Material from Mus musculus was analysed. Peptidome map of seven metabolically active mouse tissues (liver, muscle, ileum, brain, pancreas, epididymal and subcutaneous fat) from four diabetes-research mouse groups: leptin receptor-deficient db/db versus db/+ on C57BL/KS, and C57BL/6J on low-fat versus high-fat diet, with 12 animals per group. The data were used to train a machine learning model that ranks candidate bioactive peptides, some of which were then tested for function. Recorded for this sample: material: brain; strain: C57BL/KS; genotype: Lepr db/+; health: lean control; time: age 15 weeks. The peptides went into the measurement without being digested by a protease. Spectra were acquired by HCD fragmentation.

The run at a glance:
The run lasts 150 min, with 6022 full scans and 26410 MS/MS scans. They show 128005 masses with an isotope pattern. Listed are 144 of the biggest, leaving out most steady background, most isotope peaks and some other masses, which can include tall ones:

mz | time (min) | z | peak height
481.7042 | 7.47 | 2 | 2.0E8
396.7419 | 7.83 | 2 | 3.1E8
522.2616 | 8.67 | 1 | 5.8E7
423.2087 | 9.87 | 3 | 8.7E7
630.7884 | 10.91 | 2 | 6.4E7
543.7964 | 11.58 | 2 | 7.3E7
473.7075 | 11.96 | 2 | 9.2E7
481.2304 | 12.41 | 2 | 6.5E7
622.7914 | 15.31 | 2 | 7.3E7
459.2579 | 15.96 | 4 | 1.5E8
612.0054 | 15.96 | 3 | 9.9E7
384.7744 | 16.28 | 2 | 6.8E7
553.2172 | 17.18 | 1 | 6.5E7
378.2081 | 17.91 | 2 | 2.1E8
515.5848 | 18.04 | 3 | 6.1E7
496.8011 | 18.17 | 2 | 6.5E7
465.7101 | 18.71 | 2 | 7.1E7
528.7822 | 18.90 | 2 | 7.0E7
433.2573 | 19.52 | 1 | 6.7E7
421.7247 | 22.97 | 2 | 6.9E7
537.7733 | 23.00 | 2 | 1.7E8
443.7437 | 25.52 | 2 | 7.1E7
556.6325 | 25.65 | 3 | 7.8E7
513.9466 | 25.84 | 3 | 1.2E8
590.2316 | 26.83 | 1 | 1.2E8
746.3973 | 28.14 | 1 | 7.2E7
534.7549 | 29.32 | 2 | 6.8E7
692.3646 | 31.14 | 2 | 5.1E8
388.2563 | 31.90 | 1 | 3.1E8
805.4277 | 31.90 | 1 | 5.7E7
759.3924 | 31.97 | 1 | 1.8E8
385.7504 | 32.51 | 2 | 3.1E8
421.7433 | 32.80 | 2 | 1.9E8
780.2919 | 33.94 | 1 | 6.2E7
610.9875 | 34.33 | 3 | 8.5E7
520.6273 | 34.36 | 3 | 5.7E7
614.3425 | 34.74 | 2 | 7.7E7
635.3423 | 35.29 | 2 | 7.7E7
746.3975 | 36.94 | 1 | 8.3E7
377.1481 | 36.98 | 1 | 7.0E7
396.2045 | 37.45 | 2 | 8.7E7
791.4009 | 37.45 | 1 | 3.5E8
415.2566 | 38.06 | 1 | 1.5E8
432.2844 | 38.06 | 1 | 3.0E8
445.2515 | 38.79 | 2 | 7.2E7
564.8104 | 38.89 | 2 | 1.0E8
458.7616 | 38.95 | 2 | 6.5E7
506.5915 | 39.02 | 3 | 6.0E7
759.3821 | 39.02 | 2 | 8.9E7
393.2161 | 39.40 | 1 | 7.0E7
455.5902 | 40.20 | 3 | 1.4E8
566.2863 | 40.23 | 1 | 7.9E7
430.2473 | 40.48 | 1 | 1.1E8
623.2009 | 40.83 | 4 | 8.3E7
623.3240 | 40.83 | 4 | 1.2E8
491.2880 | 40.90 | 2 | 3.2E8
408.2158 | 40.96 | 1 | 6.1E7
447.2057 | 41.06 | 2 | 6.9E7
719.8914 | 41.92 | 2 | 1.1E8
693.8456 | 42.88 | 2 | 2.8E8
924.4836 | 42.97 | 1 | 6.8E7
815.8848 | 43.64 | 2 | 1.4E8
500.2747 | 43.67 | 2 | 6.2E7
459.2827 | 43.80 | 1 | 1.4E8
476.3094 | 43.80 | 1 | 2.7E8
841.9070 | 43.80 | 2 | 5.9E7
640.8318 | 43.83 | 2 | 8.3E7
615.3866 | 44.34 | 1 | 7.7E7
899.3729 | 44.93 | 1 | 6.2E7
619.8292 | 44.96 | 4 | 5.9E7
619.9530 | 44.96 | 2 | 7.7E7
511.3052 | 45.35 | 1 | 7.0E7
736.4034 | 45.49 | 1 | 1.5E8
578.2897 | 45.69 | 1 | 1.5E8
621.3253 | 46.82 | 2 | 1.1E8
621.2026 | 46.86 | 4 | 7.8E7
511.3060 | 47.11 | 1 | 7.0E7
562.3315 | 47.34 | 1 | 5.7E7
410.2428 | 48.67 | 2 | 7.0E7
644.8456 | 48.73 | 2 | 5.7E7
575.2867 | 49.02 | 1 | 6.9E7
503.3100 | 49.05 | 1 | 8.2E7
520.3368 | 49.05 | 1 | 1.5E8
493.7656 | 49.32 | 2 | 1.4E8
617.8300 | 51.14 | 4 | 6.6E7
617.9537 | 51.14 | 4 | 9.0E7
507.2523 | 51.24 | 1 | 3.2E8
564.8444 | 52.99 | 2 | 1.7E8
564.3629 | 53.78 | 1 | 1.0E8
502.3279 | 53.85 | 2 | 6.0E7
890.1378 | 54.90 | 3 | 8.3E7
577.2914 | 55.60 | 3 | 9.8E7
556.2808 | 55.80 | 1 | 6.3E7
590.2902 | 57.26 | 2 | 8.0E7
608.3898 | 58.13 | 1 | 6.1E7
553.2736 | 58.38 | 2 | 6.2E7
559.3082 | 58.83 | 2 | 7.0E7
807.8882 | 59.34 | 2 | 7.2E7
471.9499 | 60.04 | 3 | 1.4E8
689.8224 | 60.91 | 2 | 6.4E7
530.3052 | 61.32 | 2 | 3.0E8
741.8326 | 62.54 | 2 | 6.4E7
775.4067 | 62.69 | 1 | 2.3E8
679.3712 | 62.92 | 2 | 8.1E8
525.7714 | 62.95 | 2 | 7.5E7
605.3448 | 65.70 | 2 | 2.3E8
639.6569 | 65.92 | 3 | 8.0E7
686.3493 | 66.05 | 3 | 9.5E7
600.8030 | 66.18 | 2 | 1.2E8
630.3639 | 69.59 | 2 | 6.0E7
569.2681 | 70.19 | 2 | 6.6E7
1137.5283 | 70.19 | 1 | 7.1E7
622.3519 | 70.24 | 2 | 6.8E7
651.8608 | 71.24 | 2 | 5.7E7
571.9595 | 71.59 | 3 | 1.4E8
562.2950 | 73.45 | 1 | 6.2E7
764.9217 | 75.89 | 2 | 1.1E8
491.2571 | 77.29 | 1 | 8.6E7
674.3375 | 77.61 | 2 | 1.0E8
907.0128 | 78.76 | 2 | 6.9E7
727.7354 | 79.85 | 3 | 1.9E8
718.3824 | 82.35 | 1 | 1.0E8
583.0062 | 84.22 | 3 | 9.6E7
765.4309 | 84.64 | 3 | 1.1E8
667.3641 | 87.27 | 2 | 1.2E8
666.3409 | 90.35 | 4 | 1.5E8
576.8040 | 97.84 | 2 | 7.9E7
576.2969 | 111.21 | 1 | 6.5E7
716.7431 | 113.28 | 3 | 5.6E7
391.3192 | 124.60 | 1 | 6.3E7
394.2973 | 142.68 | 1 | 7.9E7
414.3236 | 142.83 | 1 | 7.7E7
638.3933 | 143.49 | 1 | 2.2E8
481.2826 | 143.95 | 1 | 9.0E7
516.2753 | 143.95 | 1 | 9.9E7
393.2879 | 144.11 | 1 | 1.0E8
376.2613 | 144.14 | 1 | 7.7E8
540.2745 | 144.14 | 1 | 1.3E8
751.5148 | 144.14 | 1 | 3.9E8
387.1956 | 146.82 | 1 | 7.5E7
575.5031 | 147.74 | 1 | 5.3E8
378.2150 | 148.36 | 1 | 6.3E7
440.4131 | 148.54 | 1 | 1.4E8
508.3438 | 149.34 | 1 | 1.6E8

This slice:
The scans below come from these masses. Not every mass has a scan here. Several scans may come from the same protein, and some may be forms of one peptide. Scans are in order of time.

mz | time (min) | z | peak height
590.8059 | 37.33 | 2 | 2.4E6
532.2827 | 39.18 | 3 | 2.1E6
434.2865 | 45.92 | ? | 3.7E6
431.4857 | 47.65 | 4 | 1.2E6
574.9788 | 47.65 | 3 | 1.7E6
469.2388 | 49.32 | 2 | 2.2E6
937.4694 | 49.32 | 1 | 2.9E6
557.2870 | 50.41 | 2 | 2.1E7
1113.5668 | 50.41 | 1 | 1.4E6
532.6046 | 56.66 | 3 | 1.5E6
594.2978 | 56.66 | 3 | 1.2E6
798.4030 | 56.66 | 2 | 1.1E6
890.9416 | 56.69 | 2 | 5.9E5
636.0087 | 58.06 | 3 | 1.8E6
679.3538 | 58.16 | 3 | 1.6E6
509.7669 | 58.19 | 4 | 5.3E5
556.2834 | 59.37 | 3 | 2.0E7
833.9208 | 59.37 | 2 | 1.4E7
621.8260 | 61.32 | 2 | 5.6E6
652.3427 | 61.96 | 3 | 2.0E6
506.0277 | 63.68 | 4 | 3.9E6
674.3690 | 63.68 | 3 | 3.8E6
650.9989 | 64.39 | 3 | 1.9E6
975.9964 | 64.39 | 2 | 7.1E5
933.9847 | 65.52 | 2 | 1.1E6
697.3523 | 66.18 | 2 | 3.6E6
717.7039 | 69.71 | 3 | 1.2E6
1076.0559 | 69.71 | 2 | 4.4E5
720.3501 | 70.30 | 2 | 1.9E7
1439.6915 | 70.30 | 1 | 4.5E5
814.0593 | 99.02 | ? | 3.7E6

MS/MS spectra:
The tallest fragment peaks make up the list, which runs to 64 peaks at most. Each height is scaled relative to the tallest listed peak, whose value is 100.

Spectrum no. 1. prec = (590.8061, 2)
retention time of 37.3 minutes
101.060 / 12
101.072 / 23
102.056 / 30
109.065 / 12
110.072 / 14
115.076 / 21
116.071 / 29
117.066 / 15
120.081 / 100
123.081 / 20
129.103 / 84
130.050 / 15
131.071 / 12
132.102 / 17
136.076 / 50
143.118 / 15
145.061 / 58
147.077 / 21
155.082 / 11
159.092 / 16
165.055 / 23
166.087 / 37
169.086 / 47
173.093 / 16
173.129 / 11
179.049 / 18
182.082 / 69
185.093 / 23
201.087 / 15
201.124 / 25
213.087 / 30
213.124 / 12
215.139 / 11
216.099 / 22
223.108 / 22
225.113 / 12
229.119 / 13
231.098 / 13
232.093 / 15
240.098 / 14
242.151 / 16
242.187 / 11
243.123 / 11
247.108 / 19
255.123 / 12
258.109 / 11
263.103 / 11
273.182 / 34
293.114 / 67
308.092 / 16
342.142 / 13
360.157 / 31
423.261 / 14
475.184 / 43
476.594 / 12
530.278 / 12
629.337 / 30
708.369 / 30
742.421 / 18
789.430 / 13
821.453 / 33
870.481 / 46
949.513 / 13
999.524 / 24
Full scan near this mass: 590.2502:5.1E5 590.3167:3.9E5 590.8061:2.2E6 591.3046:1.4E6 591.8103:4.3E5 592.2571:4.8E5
ID: SGSQLRIQEY
Probability: 99%
Close rivals: none
From: ATP synthase peripheral stalk subunit d, mitochondrial (Atp5pd, Q9DCX2)
Peak labels: {"101.072": "imm Q", "102.056": "imm E", "117.066": "a2", "136.076": "imm Y", "145.061": "b2", "182.082": "y1", "232.093": "b3", "293.114": "y2-H2O", "342.142": "b4-H2O", "360.157": "b4", "629.337": "b6", "708.369": "y5", "742.421": "b7", "821.453": "y6", "870.481": "b8", "949.513": "y7", "999.524": "b9"}

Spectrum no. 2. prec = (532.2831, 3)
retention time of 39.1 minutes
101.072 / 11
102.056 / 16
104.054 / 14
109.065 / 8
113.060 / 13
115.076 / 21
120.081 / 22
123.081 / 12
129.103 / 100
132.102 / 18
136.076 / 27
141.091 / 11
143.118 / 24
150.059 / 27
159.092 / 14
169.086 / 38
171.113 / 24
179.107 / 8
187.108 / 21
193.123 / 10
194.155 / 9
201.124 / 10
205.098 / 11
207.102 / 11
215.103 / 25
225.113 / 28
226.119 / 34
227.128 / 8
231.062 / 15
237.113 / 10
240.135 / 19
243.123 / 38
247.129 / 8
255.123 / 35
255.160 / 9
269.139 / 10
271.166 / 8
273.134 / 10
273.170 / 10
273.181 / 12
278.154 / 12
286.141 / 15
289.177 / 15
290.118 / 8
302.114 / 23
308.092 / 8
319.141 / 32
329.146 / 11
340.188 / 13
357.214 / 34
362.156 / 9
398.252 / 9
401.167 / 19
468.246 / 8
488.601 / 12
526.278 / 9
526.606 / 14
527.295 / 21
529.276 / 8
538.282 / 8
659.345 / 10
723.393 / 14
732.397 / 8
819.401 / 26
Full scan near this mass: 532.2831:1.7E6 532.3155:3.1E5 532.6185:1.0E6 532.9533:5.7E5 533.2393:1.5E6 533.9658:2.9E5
ID: RIQEYEKQLEKM
Probability: 99%
Close rivals: none
From: ATP synthase peripheral stalk subunit d, mitochondrial (Atp5pd, Q9DCX2)
Peak labels: {"101.072": "imm Q", "102.056": "imm E", "104.054": "imm M", "136.076": "imm Y", "150.059": "y1", "278.154": "y2", "398.252": "b3", "526.278": "precursor-H2O^3+", "526.606": "precursor-NH3^3+", "527.295": "b4", "529.276": "b8-H2O^2+", "538.282": "b8^2+", "659.345": "b10^2+", "723.393": "b11^2+", "819.401": "b6"}

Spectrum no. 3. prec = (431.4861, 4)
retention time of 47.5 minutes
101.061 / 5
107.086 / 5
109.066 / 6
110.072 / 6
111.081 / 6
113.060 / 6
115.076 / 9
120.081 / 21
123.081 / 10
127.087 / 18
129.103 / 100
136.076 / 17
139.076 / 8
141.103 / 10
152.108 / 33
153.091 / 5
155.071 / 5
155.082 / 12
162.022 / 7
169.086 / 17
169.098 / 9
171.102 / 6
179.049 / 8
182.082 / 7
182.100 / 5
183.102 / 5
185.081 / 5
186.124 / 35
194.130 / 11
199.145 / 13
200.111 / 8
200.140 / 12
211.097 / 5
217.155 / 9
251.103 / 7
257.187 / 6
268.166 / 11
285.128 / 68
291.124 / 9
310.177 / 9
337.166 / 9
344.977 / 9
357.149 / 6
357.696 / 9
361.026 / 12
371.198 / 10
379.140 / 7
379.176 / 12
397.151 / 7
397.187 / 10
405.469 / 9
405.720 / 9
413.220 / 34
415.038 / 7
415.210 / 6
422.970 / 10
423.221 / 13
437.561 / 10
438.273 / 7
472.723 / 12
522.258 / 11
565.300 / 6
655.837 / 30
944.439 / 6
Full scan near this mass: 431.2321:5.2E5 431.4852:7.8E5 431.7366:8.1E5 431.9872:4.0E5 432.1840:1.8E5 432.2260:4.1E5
ID: NVAKPGLVDDFEKKY
Probability: 99%
Close rivals: none
From: ATP synthase peripheral stalk subunit d, mitochondrial (Atp5pd, Q9DCX2)
Peak labels: {"120.081": "imm F", "136.076": "imm Y", "182.082": "y1", "186.124": "a2", "268.166": "int(PGL)", "310.177": "y2", "357.696": "y5^2+", "415.210": "y6^2+", "437.561": "y11^3+", "438.273": "y3", "472.723": "y7^2+", "522.258": "y8^2+", "655.837": "y11^2+", "944.439": "y7"}

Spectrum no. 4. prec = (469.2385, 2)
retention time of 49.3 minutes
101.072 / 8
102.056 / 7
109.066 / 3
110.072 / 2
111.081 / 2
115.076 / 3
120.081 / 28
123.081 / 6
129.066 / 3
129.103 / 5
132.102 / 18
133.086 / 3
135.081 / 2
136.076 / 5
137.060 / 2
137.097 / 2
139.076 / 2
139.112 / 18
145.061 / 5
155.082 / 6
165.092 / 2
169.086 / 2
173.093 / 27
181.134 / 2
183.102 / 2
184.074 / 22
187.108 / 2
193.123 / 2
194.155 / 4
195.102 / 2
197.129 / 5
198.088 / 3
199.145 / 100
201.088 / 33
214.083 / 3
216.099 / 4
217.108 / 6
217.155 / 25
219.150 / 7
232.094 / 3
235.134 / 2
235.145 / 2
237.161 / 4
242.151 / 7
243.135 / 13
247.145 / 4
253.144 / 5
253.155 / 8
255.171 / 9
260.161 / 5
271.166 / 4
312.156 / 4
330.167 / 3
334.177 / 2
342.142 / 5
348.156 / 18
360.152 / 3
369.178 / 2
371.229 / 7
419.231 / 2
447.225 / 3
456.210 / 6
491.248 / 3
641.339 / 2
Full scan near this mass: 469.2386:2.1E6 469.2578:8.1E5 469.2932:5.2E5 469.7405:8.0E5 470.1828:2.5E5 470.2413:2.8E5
ID: AEFVSGSQL
Probability: 99%
Close rivals: none
From: ATP synthase peripheral stalk subunit d, mitochondrial (Atp5pd, Q9DCX2)
Peak labels: {"101.072": "imm Q", "102.056": "imm E", "120.081": "imm F", "132.102": "y1", "173.093": "a2", "201.088": "b2", "214.083": "int(SGS-H2O)", "232.094": "int(SGS)", "242.151": "y2-H2O", "243.135": "y2-NH3", "260.161": "y2", "330.167": "y3-NH3", "334.177": "int(FVS)", "348.156": "b3", "360.152": "int(SGSQ)", "419.231": "a4", "447.225": "b4", "491.248": "y5"}

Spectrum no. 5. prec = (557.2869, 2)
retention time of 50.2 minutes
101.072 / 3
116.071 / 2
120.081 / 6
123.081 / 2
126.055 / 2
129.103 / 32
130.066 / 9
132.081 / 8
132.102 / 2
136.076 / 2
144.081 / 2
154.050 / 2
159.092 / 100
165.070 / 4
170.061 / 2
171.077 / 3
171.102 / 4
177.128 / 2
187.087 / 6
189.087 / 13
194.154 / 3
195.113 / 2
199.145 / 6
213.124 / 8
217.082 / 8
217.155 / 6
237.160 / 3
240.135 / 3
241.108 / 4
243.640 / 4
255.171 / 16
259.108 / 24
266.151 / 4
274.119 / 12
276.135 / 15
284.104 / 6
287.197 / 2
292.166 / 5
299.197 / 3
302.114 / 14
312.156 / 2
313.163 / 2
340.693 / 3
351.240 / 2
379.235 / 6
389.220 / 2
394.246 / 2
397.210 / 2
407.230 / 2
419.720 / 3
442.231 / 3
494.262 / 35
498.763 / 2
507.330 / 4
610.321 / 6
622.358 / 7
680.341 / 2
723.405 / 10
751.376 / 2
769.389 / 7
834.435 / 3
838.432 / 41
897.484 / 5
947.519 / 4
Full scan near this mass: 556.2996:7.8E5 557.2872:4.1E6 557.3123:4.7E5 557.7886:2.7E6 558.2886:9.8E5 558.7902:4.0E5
ID: SEKPPAIDWA
Probability: 99%
Close rivals: none
From: ATP synthase peripheral stalk subunit d, mitochondrial (Atp5pd, Q9DCX2)
Peak labels: {"159.092": "imm W", "189.087": "a2", "195.113": "int(PP)", "217.082": "b2", "266.151": "int(PPA)", "274.119": "int(DW-CO)", "276.135": "y2", "302.114": "int(DW)", "379.235": "int(PPAI)", "394.246": "int(KPPA)", "397.210": "int(PAID)", "419.720": "b8^2+", "442.231": "b4", "494.262": "int(PPAID)", "610.321": "b6", "680.341": "int(PPAIDW)", "723.405": "b7", "751.376": "y7-H2O", "769.389": "y7", "838.432": "b8", "897.484": "y8"}

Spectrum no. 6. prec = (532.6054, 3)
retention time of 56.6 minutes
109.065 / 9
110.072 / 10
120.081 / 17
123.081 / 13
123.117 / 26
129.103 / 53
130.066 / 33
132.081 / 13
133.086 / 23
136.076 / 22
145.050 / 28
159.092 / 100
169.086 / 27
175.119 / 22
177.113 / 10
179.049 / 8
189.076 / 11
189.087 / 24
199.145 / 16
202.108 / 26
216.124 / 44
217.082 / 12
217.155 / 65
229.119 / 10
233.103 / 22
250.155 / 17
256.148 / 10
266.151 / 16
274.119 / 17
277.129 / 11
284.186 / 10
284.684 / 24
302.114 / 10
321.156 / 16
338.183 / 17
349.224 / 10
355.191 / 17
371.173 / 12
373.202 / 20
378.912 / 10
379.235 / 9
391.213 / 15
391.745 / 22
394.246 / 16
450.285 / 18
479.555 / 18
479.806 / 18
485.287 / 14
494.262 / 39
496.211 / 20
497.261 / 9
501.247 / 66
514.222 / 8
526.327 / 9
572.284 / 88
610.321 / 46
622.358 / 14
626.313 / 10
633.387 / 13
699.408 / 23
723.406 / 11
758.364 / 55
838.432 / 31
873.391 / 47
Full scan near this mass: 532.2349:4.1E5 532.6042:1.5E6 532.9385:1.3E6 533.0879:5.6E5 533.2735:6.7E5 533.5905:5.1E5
Against scan 5, the neutral mass is about 482.24 Da heavier. Shared peaks include scan 5's b2, b6, b7 and b8. Moved by the same mass: that scan's y2 to 758.364 (y5 here).
ID: SEKPPAIDWAYYR
Probability: 99%
Close rivals: none
From: ATP synthase peripheral stalk subunit d, mitochondrial (Atp5pd, Q9DCX2)
Peak labels: {"136.076": "imm Y", "159.092": "imm W", "175.119": "y1", "189.087": "a2", "217.082": "b2", "266.151": "int(PPA)", "321.156": "y2-NH3", "338.183": "y2", "371.173": "y5-NH3^2+", "379.235": "int(PPAI)", "394.246": "int(KPPA)", "494.262": "int(PPAID)", "501.247": "y3", "572.284": "y4", "610.321": "b6", "626.313": "y10^2+", "723.406": "b7", "758.364": "y5", "838.432": "b8", "873.391": "y6"}

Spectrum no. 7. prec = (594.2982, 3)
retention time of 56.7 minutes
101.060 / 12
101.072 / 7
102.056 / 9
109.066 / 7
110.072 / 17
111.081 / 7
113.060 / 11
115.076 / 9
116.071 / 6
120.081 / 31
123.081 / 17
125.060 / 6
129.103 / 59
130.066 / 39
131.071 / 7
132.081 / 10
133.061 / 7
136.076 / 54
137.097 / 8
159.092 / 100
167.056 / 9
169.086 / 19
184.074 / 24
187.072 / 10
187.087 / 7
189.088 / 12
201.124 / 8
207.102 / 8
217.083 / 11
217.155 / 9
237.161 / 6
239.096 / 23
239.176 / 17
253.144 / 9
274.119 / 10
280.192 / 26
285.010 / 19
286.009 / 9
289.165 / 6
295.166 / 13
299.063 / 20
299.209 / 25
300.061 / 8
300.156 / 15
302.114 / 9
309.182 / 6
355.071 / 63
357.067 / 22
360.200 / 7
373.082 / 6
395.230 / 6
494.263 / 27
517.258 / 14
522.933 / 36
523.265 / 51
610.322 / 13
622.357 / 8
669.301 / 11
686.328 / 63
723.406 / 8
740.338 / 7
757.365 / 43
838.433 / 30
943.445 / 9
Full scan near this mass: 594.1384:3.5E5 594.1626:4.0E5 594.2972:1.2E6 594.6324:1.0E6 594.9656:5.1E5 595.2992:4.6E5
Compared with scan 6, this peptide measures about 185.08 Da heavier. Shared peaks include scan 6's b2, b6, b7 and b8. Shifted by that mass: scan 6's y1 to 360.200 (y3 here), y2 to 523.265 (y4 here), y3 to 686.328 (y5 here), y4 to 757.365 (y6 here), y5 to 943.445 (y7 here).
ID: SEKPPAIDWAYYRAN
Probability: 99%
Close rivals: none
From: ATP synthase peripheral stalk subunit d, mitochondrial (Atp5pd, Q9DCX2)
Peak labels: {"102.056": "imm E", "133.061": "y1", "136.076": "imm Y", "159.092": "imm W", "187.072": "y2-NH3", "189.088": "a2", "217.083": "b2", "300.156": "int(AID)", "360.200": "y3", "494.263": "int(PPAID)", "523.265": "y4", "610.322": "b6", "669.301": "y5-NH3", "686.328": "y5", "723.406": "b7", "740.338": "y6-NH3", "757.365": "y6", "838.433": "b8", "943.445": "y7"}

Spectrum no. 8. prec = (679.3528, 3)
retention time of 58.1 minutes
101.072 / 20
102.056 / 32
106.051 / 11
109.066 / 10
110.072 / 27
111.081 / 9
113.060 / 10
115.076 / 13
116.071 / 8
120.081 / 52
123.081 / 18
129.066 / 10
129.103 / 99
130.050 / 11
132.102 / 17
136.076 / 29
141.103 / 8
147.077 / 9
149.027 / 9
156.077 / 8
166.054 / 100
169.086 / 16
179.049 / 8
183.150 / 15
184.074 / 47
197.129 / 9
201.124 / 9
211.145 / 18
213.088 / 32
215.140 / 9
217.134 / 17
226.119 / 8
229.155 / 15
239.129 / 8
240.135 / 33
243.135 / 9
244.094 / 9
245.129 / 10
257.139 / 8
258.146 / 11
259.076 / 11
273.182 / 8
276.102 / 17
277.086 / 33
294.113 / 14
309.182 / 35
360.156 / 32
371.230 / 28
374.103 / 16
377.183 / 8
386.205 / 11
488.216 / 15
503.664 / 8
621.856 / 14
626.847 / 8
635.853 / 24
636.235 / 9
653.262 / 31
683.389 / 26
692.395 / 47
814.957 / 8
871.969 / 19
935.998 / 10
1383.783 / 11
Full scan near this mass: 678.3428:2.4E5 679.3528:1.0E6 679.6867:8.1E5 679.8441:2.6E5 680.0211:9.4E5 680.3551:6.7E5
ID: EKQLEKMRNIIPFDQM[+15.9949]
Probability: 90%
Close rivals: none
From: ATP synthase peripheral stalk subunit d, mitochondrial (Atp5pd, Q9DCX2)
Peak labels: {"101.072": "imm Q", "102.056": "a1", "120.081": "imm F", "166.054": "y1", "240.135": "b2-H2O", "258.146": "b2", "276.102": "y2-H2O", "277.086": "y2-NH3", "294.113": "y2", "360.156": "int(PFD)", "371.230": "int(LEK)", "386.205": "b3", "488.216": "int(PFDQ)", "626.847": "b10-H2O^2+", "635.853": "b10^2+", "636.235": "y5-NH3", "653.262": "y5", "683.389": "b11-H2O^2+", "692.395": "b11^2+", "871.969": "b14^2+", "935.998": "b15^2+", "1383.783": "b11"}

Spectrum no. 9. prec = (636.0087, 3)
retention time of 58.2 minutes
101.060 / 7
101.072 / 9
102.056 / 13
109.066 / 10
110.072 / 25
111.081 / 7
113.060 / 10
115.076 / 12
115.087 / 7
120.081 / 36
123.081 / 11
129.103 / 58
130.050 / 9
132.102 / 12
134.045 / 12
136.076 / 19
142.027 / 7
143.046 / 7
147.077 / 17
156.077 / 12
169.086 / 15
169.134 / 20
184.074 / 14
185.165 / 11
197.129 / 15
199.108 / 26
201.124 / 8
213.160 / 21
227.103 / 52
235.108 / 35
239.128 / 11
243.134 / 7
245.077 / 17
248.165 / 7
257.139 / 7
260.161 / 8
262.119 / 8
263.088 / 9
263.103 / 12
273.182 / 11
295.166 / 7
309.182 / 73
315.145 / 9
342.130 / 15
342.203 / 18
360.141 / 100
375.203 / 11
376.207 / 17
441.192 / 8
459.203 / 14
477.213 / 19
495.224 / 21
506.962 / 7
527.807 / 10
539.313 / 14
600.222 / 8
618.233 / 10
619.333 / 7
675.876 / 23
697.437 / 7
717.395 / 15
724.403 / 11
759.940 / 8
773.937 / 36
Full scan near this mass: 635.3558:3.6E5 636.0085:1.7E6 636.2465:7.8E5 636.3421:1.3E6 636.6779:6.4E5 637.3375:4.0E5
ID: DFEKKYNALKIPVPED
Probability: 90%
Close rivals: none
From: ATP synthase peripheral stalk subunit d, mitochondrial (Atp5pd, Q9DCX2)
Peak labels: {"102.056": "imm E", "120.081": "imm F", "134.045": "y1", "136.076": "imm Y", "235.108": "a2", "245.077": "y2-H2O", "263.088": "y2", "263.103": "b2", "342.130": "y3-H2O", "360.141": "y3", "619.333": "b10^2+", "675.876": "b11^2+", "724.403": "b12^2+", "773.937": "b13^2+"}

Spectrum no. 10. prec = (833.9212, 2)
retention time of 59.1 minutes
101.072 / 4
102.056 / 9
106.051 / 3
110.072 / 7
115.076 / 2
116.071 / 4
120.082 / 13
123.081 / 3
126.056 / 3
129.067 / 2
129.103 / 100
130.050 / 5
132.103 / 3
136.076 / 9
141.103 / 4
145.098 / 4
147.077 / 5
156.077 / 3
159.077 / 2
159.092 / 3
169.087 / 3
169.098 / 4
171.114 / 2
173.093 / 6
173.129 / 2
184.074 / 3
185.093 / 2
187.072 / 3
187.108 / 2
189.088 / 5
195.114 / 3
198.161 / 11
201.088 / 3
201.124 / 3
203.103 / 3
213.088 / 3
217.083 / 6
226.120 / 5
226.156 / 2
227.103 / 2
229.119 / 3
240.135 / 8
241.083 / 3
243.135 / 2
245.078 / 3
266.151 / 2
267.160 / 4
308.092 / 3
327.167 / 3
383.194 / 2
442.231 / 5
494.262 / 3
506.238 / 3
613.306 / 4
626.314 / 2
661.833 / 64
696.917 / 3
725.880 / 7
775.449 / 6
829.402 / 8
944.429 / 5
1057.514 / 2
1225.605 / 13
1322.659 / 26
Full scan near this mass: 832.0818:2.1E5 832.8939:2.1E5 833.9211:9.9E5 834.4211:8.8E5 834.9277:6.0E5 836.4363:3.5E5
Relative to scan 6, this peptide measures about 71.03 Da heavier. Recurring here: scan 6's b2. Shifted by that mass, divided by the ion's charge: scan 6's y5 to 829.402 (y6 here), y6 to 944.429 (y7 here), y10^2+ to 661.833 (y11^2+ here).
ID: SEKPPAIDWAYYRA
Probability: 90%
Close rivals: none
From: ATP synthase peripheral stalk subunit d, mitochondrial (Atp5pd, Q9DCX2)
Peak labels: {"102.056": "imm E", "136.076": "imm Y", "159.092": "imm W", "189.088": "a2", "217.083": "b2", "266.151": "int(PPA)", "327.167": "b3-H2O", "442.231": "b4", "494.262": "int(PPAID)", "613.306": "y10^2+", "661.833": "y11^2+", "725.880": "y12^2+", "829.402": "y6", "944.429": "y7", "1057.514": "y8", "1225.605": "y10", "1322.659": "y11"}

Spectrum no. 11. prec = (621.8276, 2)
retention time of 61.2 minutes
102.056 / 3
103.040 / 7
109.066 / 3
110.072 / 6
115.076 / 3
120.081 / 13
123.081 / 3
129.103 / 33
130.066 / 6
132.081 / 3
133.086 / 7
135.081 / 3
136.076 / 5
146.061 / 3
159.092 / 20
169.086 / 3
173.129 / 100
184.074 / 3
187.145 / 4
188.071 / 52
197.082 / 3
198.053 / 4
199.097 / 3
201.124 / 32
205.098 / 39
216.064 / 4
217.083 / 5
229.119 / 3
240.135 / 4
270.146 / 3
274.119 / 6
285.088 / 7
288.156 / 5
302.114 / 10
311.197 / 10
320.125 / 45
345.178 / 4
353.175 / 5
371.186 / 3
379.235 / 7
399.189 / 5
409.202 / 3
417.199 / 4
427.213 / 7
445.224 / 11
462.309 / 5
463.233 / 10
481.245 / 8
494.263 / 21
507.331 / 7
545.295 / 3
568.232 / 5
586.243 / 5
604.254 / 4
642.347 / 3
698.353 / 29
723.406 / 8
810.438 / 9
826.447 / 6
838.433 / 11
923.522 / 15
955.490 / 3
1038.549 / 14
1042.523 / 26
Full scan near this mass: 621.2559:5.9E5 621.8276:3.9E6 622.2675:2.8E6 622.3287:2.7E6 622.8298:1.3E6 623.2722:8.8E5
ID: SLSEKPPAIDW
Probability: 99%
Close rivals: none
From: ATP synthase peripheral stalk subunit d, mitochondrial (Atp5pd, Q9DCX2)
Peak labels: {"102.056": "imm E", "159.092": "imm W", "173.129": "a2", "201.124": "b2", "205.098": "y1", "217.083": "int(SE)", "229.119": "int(ID)", "270.146": "b3-H2O", "288.156": "b3", "302.114": "y2-H2O", "320.125": "y2", "345.178": "int(SEK)", "379.235": "int(PPAI)", "399.189": "b4-H2O", "417.199": "b4", "494.263": "int(PPAID)", "545.295": "b5", "642.347": "b6", "698.353": "y6", "810.438": "b8", "826.447": "y7", "923.522": "b9", "955.490": "y8", "1038.549": "b10", "1042.523": "y9"}

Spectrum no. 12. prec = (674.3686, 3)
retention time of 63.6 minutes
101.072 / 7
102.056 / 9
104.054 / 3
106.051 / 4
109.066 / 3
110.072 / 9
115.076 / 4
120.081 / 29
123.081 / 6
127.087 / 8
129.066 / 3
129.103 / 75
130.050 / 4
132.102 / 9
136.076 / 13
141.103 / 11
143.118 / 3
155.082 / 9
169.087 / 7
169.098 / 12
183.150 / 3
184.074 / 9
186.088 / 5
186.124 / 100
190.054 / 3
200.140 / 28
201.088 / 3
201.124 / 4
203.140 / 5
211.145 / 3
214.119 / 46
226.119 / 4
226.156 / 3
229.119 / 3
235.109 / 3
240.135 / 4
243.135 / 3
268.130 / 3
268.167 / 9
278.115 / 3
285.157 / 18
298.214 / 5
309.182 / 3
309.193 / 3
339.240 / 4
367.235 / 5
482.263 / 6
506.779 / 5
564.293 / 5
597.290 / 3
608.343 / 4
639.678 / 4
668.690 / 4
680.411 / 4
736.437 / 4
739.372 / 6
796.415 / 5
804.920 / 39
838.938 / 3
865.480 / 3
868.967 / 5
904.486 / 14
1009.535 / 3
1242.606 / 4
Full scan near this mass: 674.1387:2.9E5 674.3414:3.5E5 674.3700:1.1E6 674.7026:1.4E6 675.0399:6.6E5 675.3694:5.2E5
Against scan 3, the neutral mass is about 298.17 Da heavier. Shifted by that mass, divided by the ion's charge: that scan's y2 to 608.343 (y5 here), y3 to 736.437 (y6 here), y5^2+ to 506.779 (y8^2+ here), y6^2+ to 564.293 (y9^2+ here), y7 to 1242.606 (y10 here).
ID: NVAKPGLVDDFEKKYNAL
Probability: 99%
Close rivals: none
From: ATP synthase peripheral stalk subunit d, mitochondrial (Atp5pd, Q9DCX2)
Peak labels: {"102.056": "imm E", "120.081": "imm F", "127.087": "int(PG-CO)", "132.102": "y1", "136.076": "imm Y", "155.082": "int(PG)", "186.088": "int(NA)", "186.124": "a2", "200.140": "int(AK)", "203.140": "y2", "214.119": "b2", "226.156": "int(KP)", "268.130": "b3-NH3", "268.167": "int(PGL)", "278.115": "int(YN)", "285.157": "b3", "367.235": "int(PGLV)", "482.263": "int(PGLVD)", "506.779": "y8^2+", "564.293": "y9^2+", "597.290": "int(PGLVDD)", "608.343": "y5", "668.690": "precursor-NH3^3+", "680.411": "b7", "736.437": "y6", "804.920": "y14^2+", "865.480": "y7", "868.967": "y15^2+", "904.486": "y16^2+", "1009.535": "b10", "1242.606": "y10"}

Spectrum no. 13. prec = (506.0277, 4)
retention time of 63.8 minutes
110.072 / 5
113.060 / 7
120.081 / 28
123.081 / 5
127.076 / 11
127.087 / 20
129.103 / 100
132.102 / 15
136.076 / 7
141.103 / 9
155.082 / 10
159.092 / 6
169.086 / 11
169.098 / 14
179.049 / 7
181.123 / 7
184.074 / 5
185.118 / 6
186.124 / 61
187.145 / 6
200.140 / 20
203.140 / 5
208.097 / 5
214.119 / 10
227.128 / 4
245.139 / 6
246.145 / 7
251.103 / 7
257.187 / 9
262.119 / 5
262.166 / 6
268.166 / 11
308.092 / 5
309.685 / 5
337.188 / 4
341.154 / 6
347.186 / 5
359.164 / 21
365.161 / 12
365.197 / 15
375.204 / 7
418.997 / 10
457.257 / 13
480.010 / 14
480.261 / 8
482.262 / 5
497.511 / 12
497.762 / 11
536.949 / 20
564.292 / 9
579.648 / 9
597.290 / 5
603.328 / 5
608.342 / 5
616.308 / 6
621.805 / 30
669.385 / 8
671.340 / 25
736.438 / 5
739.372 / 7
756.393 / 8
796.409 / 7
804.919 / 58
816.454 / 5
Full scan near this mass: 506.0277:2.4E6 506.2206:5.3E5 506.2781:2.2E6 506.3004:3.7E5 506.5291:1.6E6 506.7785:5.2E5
Same neutral mass as scan 12, in a different charge state and at about the same time. Shared peaks include scan 12's b2, y1, y2, y5, y6, y9^2+ and y14^2+.
ID: NVAKPGLVDDFEKKYNAL
Probability: 99%
Close rivals: none
From: ATP synthase peripheral stalk subunit d, mitochondrial (Atp5pd, Q9DCX2)
Peak labels: {"120.081": "imm F", "127.087": "int(PG-CO)", "132.102": "y1", "136.076": "imm Y", "155.082": "int(PG)", "186.124": "a2", "200.140": "int(AK)", "203.140": "y2", "214.119": "b2", "268.166": "int(PGL)", "482.262": "int(PGLVD)", "536.949": "y14^3+", "564.292": "y9^2+", "579.648": "y15^3+", "597.290": "int(PGLVDD)", "603.328": "y16^3+", "608.342": "y5", "621.805": "y10^2+", "671.340": "y11^2+", "736.438": "y6", "756.393": "y13^2+", "796.409": "y14-NH3^2+", "804.919": "y14^2+"}

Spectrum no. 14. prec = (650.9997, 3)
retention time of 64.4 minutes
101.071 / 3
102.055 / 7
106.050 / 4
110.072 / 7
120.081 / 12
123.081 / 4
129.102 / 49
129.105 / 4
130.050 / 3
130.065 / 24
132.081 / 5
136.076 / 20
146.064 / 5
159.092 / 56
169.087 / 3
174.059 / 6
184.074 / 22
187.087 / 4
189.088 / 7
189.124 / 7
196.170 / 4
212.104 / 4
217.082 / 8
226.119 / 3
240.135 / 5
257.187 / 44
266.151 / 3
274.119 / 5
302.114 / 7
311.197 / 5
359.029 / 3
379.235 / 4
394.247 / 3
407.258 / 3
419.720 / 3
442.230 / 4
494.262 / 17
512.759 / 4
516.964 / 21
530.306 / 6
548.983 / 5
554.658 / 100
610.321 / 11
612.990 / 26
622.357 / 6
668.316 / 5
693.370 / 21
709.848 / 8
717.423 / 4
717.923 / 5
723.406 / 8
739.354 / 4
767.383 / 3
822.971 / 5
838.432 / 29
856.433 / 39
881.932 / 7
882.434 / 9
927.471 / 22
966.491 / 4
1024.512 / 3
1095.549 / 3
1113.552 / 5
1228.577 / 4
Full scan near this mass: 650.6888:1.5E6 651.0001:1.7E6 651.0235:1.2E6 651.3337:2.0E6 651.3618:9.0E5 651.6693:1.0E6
Against scan 7, this peptide measures about 170.10 Da heavier. The peaks in common include that scan's b2, b6, b7 and b8. Moved by the same mass: scan 7's y3 to 530.306 (y5 here), y4 to 693.370 (y6 here), y5 to 856.433 (y7 here), y6 to 927.471 (y8 here), y7 to 1113.552 (y9 here).
ID: SEKPPAIDWAYYRANVA
Probability: 99%
Close rivals: none
From: ATP synthase peripheral stalk subunit d, mitochondrial (Atp5pd, Q9DCX2)
Peak labels: {"102.055": "imm E", "136.076": "imm Y", "159.092": "imm W", "189.088": "a2", "189.124": "y2", "217.082": "b2", "266.151": "int(PPA)", "379.235": "int(PPAI)", "394.247": "int(KPPA)", "419.720": "b8^2+", "442.230": "b4", "494.262": "int(PPAID)", "512.759": "b9^2+", "530.306": "y5", "610.321": "b6", "693.370": "y6", "723.406": "b7", "838.432": "b8", "856.433": "y7", "881.932": "b15^2+", "882.434": "b15^2+ iso1", "927.471": "y8", "1024.512": "b9", "1095.549": "b10", "1113.552": "y9", "1228.577": "y10"}

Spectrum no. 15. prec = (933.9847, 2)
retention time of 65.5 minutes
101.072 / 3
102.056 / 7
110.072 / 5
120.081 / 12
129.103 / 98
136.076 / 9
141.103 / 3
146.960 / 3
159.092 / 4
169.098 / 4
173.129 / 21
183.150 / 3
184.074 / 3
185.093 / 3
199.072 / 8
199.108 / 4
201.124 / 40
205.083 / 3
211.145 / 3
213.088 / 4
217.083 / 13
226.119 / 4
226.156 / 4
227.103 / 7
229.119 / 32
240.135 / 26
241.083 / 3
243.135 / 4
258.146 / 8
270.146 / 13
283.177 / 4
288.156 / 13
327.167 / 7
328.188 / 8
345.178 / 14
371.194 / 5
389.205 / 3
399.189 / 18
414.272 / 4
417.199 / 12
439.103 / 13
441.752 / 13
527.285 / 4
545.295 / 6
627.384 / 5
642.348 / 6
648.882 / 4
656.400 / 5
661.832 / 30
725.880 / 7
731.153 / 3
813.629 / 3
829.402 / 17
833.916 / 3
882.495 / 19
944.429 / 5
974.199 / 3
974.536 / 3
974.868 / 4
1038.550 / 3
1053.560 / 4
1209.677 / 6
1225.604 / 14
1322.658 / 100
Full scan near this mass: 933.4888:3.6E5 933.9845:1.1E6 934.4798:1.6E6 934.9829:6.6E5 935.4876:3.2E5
Against scan 10, the neutral mass is about 200.13 Da heavier. The peaks in common include that scan's y6, y7, y10, y11, y11^2+ and y12^2+. Shifted by that mass: that scan's b2 to 417.199 (b4 here), b4 to 642.348 (b6 here).
ID: SLSEKPPAIDWAYYRA
Probability: 90%
Close rivals: none
From: ATP synthase peripheral stalk subunit d, mitochondrial (Atp5pd, Q9DCX2)
Peak labels: {"102.056": "imm E", "136.076": "imm Y", "141.103": "int(PA-CO)", "159.092": "imm W", "169.098": "int(PA)", "173.129": "a2", "199.072": "int(SE-H2O)", "201.124": "b2", "217.083": "int(SE)", "226.156": "int(KP)", "229.119": "int(ID)", "240.135": "int(EK-H2O)", "258.146": "int(EK)", "270.146": "b3-H2O", "288.156": "b3", "327.167": "int(SEK-H2O)", "345.178": "int(SEK)", "389.205": "a4", "399.189": "b4-H2O", "417.199": "b4", "527.285": "b5-H2O", "545.295": "b5", "642.348": "b6", "661.832": "y11^2+", "725.880": "y12^2+", "829.402": "y6", "833.916": "y14^2+", "944.429": "y7", "1038.550": "b10", "1225.604": "y10", "1322.658": "y11"}

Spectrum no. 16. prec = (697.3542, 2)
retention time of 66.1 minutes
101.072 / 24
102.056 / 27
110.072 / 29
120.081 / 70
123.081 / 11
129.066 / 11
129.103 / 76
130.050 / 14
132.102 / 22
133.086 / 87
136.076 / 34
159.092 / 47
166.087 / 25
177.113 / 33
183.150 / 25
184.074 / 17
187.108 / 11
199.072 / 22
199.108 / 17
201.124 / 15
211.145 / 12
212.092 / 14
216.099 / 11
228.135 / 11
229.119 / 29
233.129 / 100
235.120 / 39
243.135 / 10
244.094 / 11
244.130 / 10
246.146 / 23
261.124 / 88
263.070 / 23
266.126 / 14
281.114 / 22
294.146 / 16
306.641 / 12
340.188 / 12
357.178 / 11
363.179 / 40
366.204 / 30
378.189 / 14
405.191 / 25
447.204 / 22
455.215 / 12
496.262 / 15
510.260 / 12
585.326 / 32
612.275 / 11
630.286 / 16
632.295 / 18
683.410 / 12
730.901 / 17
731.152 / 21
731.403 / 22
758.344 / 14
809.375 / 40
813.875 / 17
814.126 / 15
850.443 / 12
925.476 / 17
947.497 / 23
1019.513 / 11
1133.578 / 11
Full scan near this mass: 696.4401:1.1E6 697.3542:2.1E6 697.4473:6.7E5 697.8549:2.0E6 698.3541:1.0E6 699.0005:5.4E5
ID: PYWPHQPIENL
Probability: 99%
Close rivals: none
From: ATP synthase peripheral stalk subunit d, mitochondrial (Atp5pd, Q9DCX2)
Peak labels: {"101.072": "imm Q", "102.056": "imm E", "110.072": "imm H", "132.102": "y1", "136.076": "imm Y", "159.092": "imm W", "228.135": "y2-H2O", "229.119": "y2-NH3", "233.129": "a2", "246.146": "y2", "261.124": "b2", "340.188": "int(PIE)", "357.178": "y3-H2O", "363.179": "int(PHQ)", "405.191": "b6^2+", "447.204": "b3", "510.260": "b8^2+", "585.326": "y5", "809.375": "b6", "850.443": "y7", "947.497": "y8", "1019.513": "b8", "1133.578": "y9"}

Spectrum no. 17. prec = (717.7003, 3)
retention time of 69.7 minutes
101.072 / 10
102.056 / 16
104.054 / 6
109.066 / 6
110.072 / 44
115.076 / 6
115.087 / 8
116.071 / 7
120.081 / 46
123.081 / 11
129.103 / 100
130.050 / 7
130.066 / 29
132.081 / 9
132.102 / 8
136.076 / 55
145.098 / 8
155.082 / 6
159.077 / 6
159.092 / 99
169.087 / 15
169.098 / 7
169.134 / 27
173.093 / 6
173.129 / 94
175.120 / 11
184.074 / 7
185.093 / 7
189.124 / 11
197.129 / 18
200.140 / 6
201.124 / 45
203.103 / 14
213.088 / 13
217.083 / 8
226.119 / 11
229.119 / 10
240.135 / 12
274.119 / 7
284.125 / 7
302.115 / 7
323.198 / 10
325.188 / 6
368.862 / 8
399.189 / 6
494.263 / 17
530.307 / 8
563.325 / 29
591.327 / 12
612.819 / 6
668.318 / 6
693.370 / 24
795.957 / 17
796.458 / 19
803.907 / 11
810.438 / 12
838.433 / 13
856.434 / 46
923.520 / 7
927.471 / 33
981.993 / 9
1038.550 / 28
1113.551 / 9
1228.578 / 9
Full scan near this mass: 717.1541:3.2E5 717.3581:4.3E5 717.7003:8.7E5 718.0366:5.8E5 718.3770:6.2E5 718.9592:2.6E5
Relative to scan 14, this peptide measures about 200.10 Da heavier. Recurring here: scan 14's y2, y5, y6, y7, y8, y9 and y10. Shifted by that mass, divided by the ion's charge: scan 14's b6 to 810.438 (b8 here), b7 to 923.520 (b9 here), b8 to 1038.550 (b10 here), b9^2+ to 612.819 (b11^2+ here), b15^2+ to 981.993 (b17^2+ here).
ID: SLSEKPPAIDWAYYRANVA
Probability: 90%
Close rivals: none
From: ATP synthase peripheral stalk subunit d, mitochondrial (Atp5pd, Q9DCX2)
Peak labels: {"102.056": "imm E", "136.076": "imm Y", "159.092": "imm W", "169.098": "int(PA)", "173.129": "a2", "189.124": "y2", "201.124": "b2", "217.083": "int(SE)", "229.119": "int(ID)", "274.119": "int(DW-CO)", "302.115": "int(DW)", "399.189": "b4-H2O", "494.263": "int(PPAID)", "530.307": "y5", "612.819": "b11^2+", "693.370": "y6", "803.907": "y14^2+", "810.438": "b8", "856.434": "y7", "923.520": "b9", "927.471": "y8", "981.993": "b17^2+", "1038.550": "b10", "1113.551": "y9", "1228.578": "y10"}

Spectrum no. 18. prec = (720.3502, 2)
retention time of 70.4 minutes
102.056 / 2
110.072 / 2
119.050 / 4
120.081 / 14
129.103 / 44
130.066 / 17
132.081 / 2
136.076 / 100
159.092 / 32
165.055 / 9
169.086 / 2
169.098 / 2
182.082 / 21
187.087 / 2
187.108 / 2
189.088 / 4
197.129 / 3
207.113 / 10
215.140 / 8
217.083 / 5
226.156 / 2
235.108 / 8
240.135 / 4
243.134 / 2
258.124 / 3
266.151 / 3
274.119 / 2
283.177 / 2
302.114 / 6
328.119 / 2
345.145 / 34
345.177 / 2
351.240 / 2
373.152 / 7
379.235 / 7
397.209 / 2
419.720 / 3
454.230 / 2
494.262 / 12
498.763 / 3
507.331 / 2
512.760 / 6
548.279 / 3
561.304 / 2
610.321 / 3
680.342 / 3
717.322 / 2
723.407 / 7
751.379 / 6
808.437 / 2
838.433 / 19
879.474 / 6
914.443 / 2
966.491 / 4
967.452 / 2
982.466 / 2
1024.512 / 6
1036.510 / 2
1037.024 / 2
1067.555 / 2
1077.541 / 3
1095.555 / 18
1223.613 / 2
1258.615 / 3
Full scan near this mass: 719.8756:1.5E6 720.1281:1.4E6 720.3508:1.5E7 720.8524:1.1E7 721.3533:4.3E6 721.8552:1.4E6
Compared with scan 6, this peptide measures about 156.11 Da lighter. Recurring here: scan 6's b2, b6, b7 and b8. Shifted by that mass: scan 6's y3 to 345.145 (y2 here).
ID: SEKPPAIDWAYY
Probability: 99%
Close rivals: none
From: ATP synthase peripheral stalk subunit d, mitochondrial (Atp5pd, Q9DCX2)
Peak labels: {"102.056": "imm E", "136.076": "imm Y", "159.092": "imm W", "169.098": "int(PA)", "182.082": "y1", "189.088": "a2", "207.113": "int(AY-CO)", "217.083": "b2", "226.156": "int(KP)", "235.108": "int(AY)", "258.124": "int(WA)", "266.151": "int(PPA)", "274.119": "int(DW-CO)", "302.114": "int(DW)", "345.145": "y2", "345.177": "b3", "373.152": "int(DWA)", "379.235": "int(PPAI)", "397.209": "int(PAID)", "419.720": "b8^2+", "494.262": "int(PPAID)", "512.760": "b9^2+", "548.279": "b10^2+", "610.321": "b6", "680.342": "int(PPAIDW)", "723.407": "b7", "838.433": "b8", "1024.512": "b9", "1067.555": "a10", "1077.541": "b10-H2O", "1095.555": "b10", "1223.613": "y10", "1258.615": "b11"}

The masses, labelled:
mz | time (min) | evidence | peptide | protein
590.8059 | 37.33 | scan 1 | SGSQLRIQEY | Atp5pd
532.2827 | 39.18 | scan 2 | RIQEYEKQLEKM | Atp5pd
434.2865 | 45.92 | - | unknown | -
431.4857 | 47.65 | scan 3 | NVAKPGLVDDFEKKY | Atp5pd
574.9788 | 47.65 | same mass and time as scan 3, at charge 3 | NVAKPGLVDDFEKKY | Atp5pd
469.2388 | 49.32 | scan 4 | AEFVSGSQL | Atp5pd
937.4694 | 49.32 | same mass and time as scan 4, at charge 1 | AEFVSGSQL | Atp5pd
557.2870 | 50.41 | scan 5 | SEKPPAIDWA | Atp5pd
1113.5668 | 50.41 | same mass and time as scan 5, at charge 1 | SEKPPAIDWA | Atp5pd
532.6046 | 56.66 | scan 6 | SEKPPAIDWAYYR | Atp5pd
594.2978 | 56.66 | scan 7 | SEKPPAIDWAYYRAN | Atp5pd
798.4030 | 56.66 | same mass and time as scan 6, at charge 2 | SEKPPAIDWAYYR | Atp5pd
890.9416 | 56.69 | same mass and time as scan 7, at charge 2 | SEKPPAIDWAYYRAN | Atp5pd
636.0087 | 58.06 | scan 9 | DFEKKYNALKIPVPED | Atp5pd
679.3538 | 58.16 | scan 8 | EKQLEKMRNIIPFDQM[+15.9949] | Atp5pd
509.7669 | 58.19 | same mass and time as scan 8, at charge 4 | EKQLEKMRNIIPFDQM[+15.9949] | Atp5pd
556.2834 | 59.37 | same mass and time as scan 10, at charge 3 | SEKPPAIDWAYYRA | Atp5pd
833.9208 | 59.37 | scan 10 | SEKPPAIDWAYYRA | Atp5pd
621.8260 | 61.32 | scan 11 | SLSEKPPAIDW | Atp5pd
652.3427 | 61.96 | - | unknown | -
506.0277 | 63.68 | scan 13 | NVAKPGLVDDFEKKYNAL | Atp5pd
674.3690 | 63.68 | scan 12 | NVAKPGLVDDFEKKYNAL | Atp5pd
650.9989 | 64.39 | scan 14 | SEKPPAIDWAYYRANVA | Atp5pd
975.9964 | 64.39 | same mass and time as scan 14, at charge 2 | SEKPPAIDWAYYRANVA | Atp5pd
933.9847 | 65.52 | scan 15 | SLSEKPPAIDWAYYRA | Atp5pd
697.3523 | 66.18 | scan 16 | PYWPHQPIENL | Atp5pd
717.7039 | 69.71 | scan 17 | SLSEKPPAIDWAYYRANVA | Atp5pd
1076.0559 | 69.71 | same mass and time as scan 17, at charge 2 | SLSEKPPAIDWAYYRANVA | Atp5pd
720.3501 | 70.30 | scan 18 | SEKPPAIDWAYY | Atp5pd
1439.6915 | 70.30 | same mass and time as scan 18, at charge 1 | SEKPPAIDWAYY | Atp5pd
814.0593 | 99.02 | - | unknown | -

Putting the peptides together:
- Scans 1, 2, 3, 4, 5, 6, 7, 8, 9, 10, 11, 12, 13, 14, 15, 16, 17 and 18: 17 peptides of ATP synthase peripheral stalk subunit d, mitochondrial (Atp5pd, Q9DCX2). These scans cover residues 44-84, 102-131 and 151-161 of its 161 residues.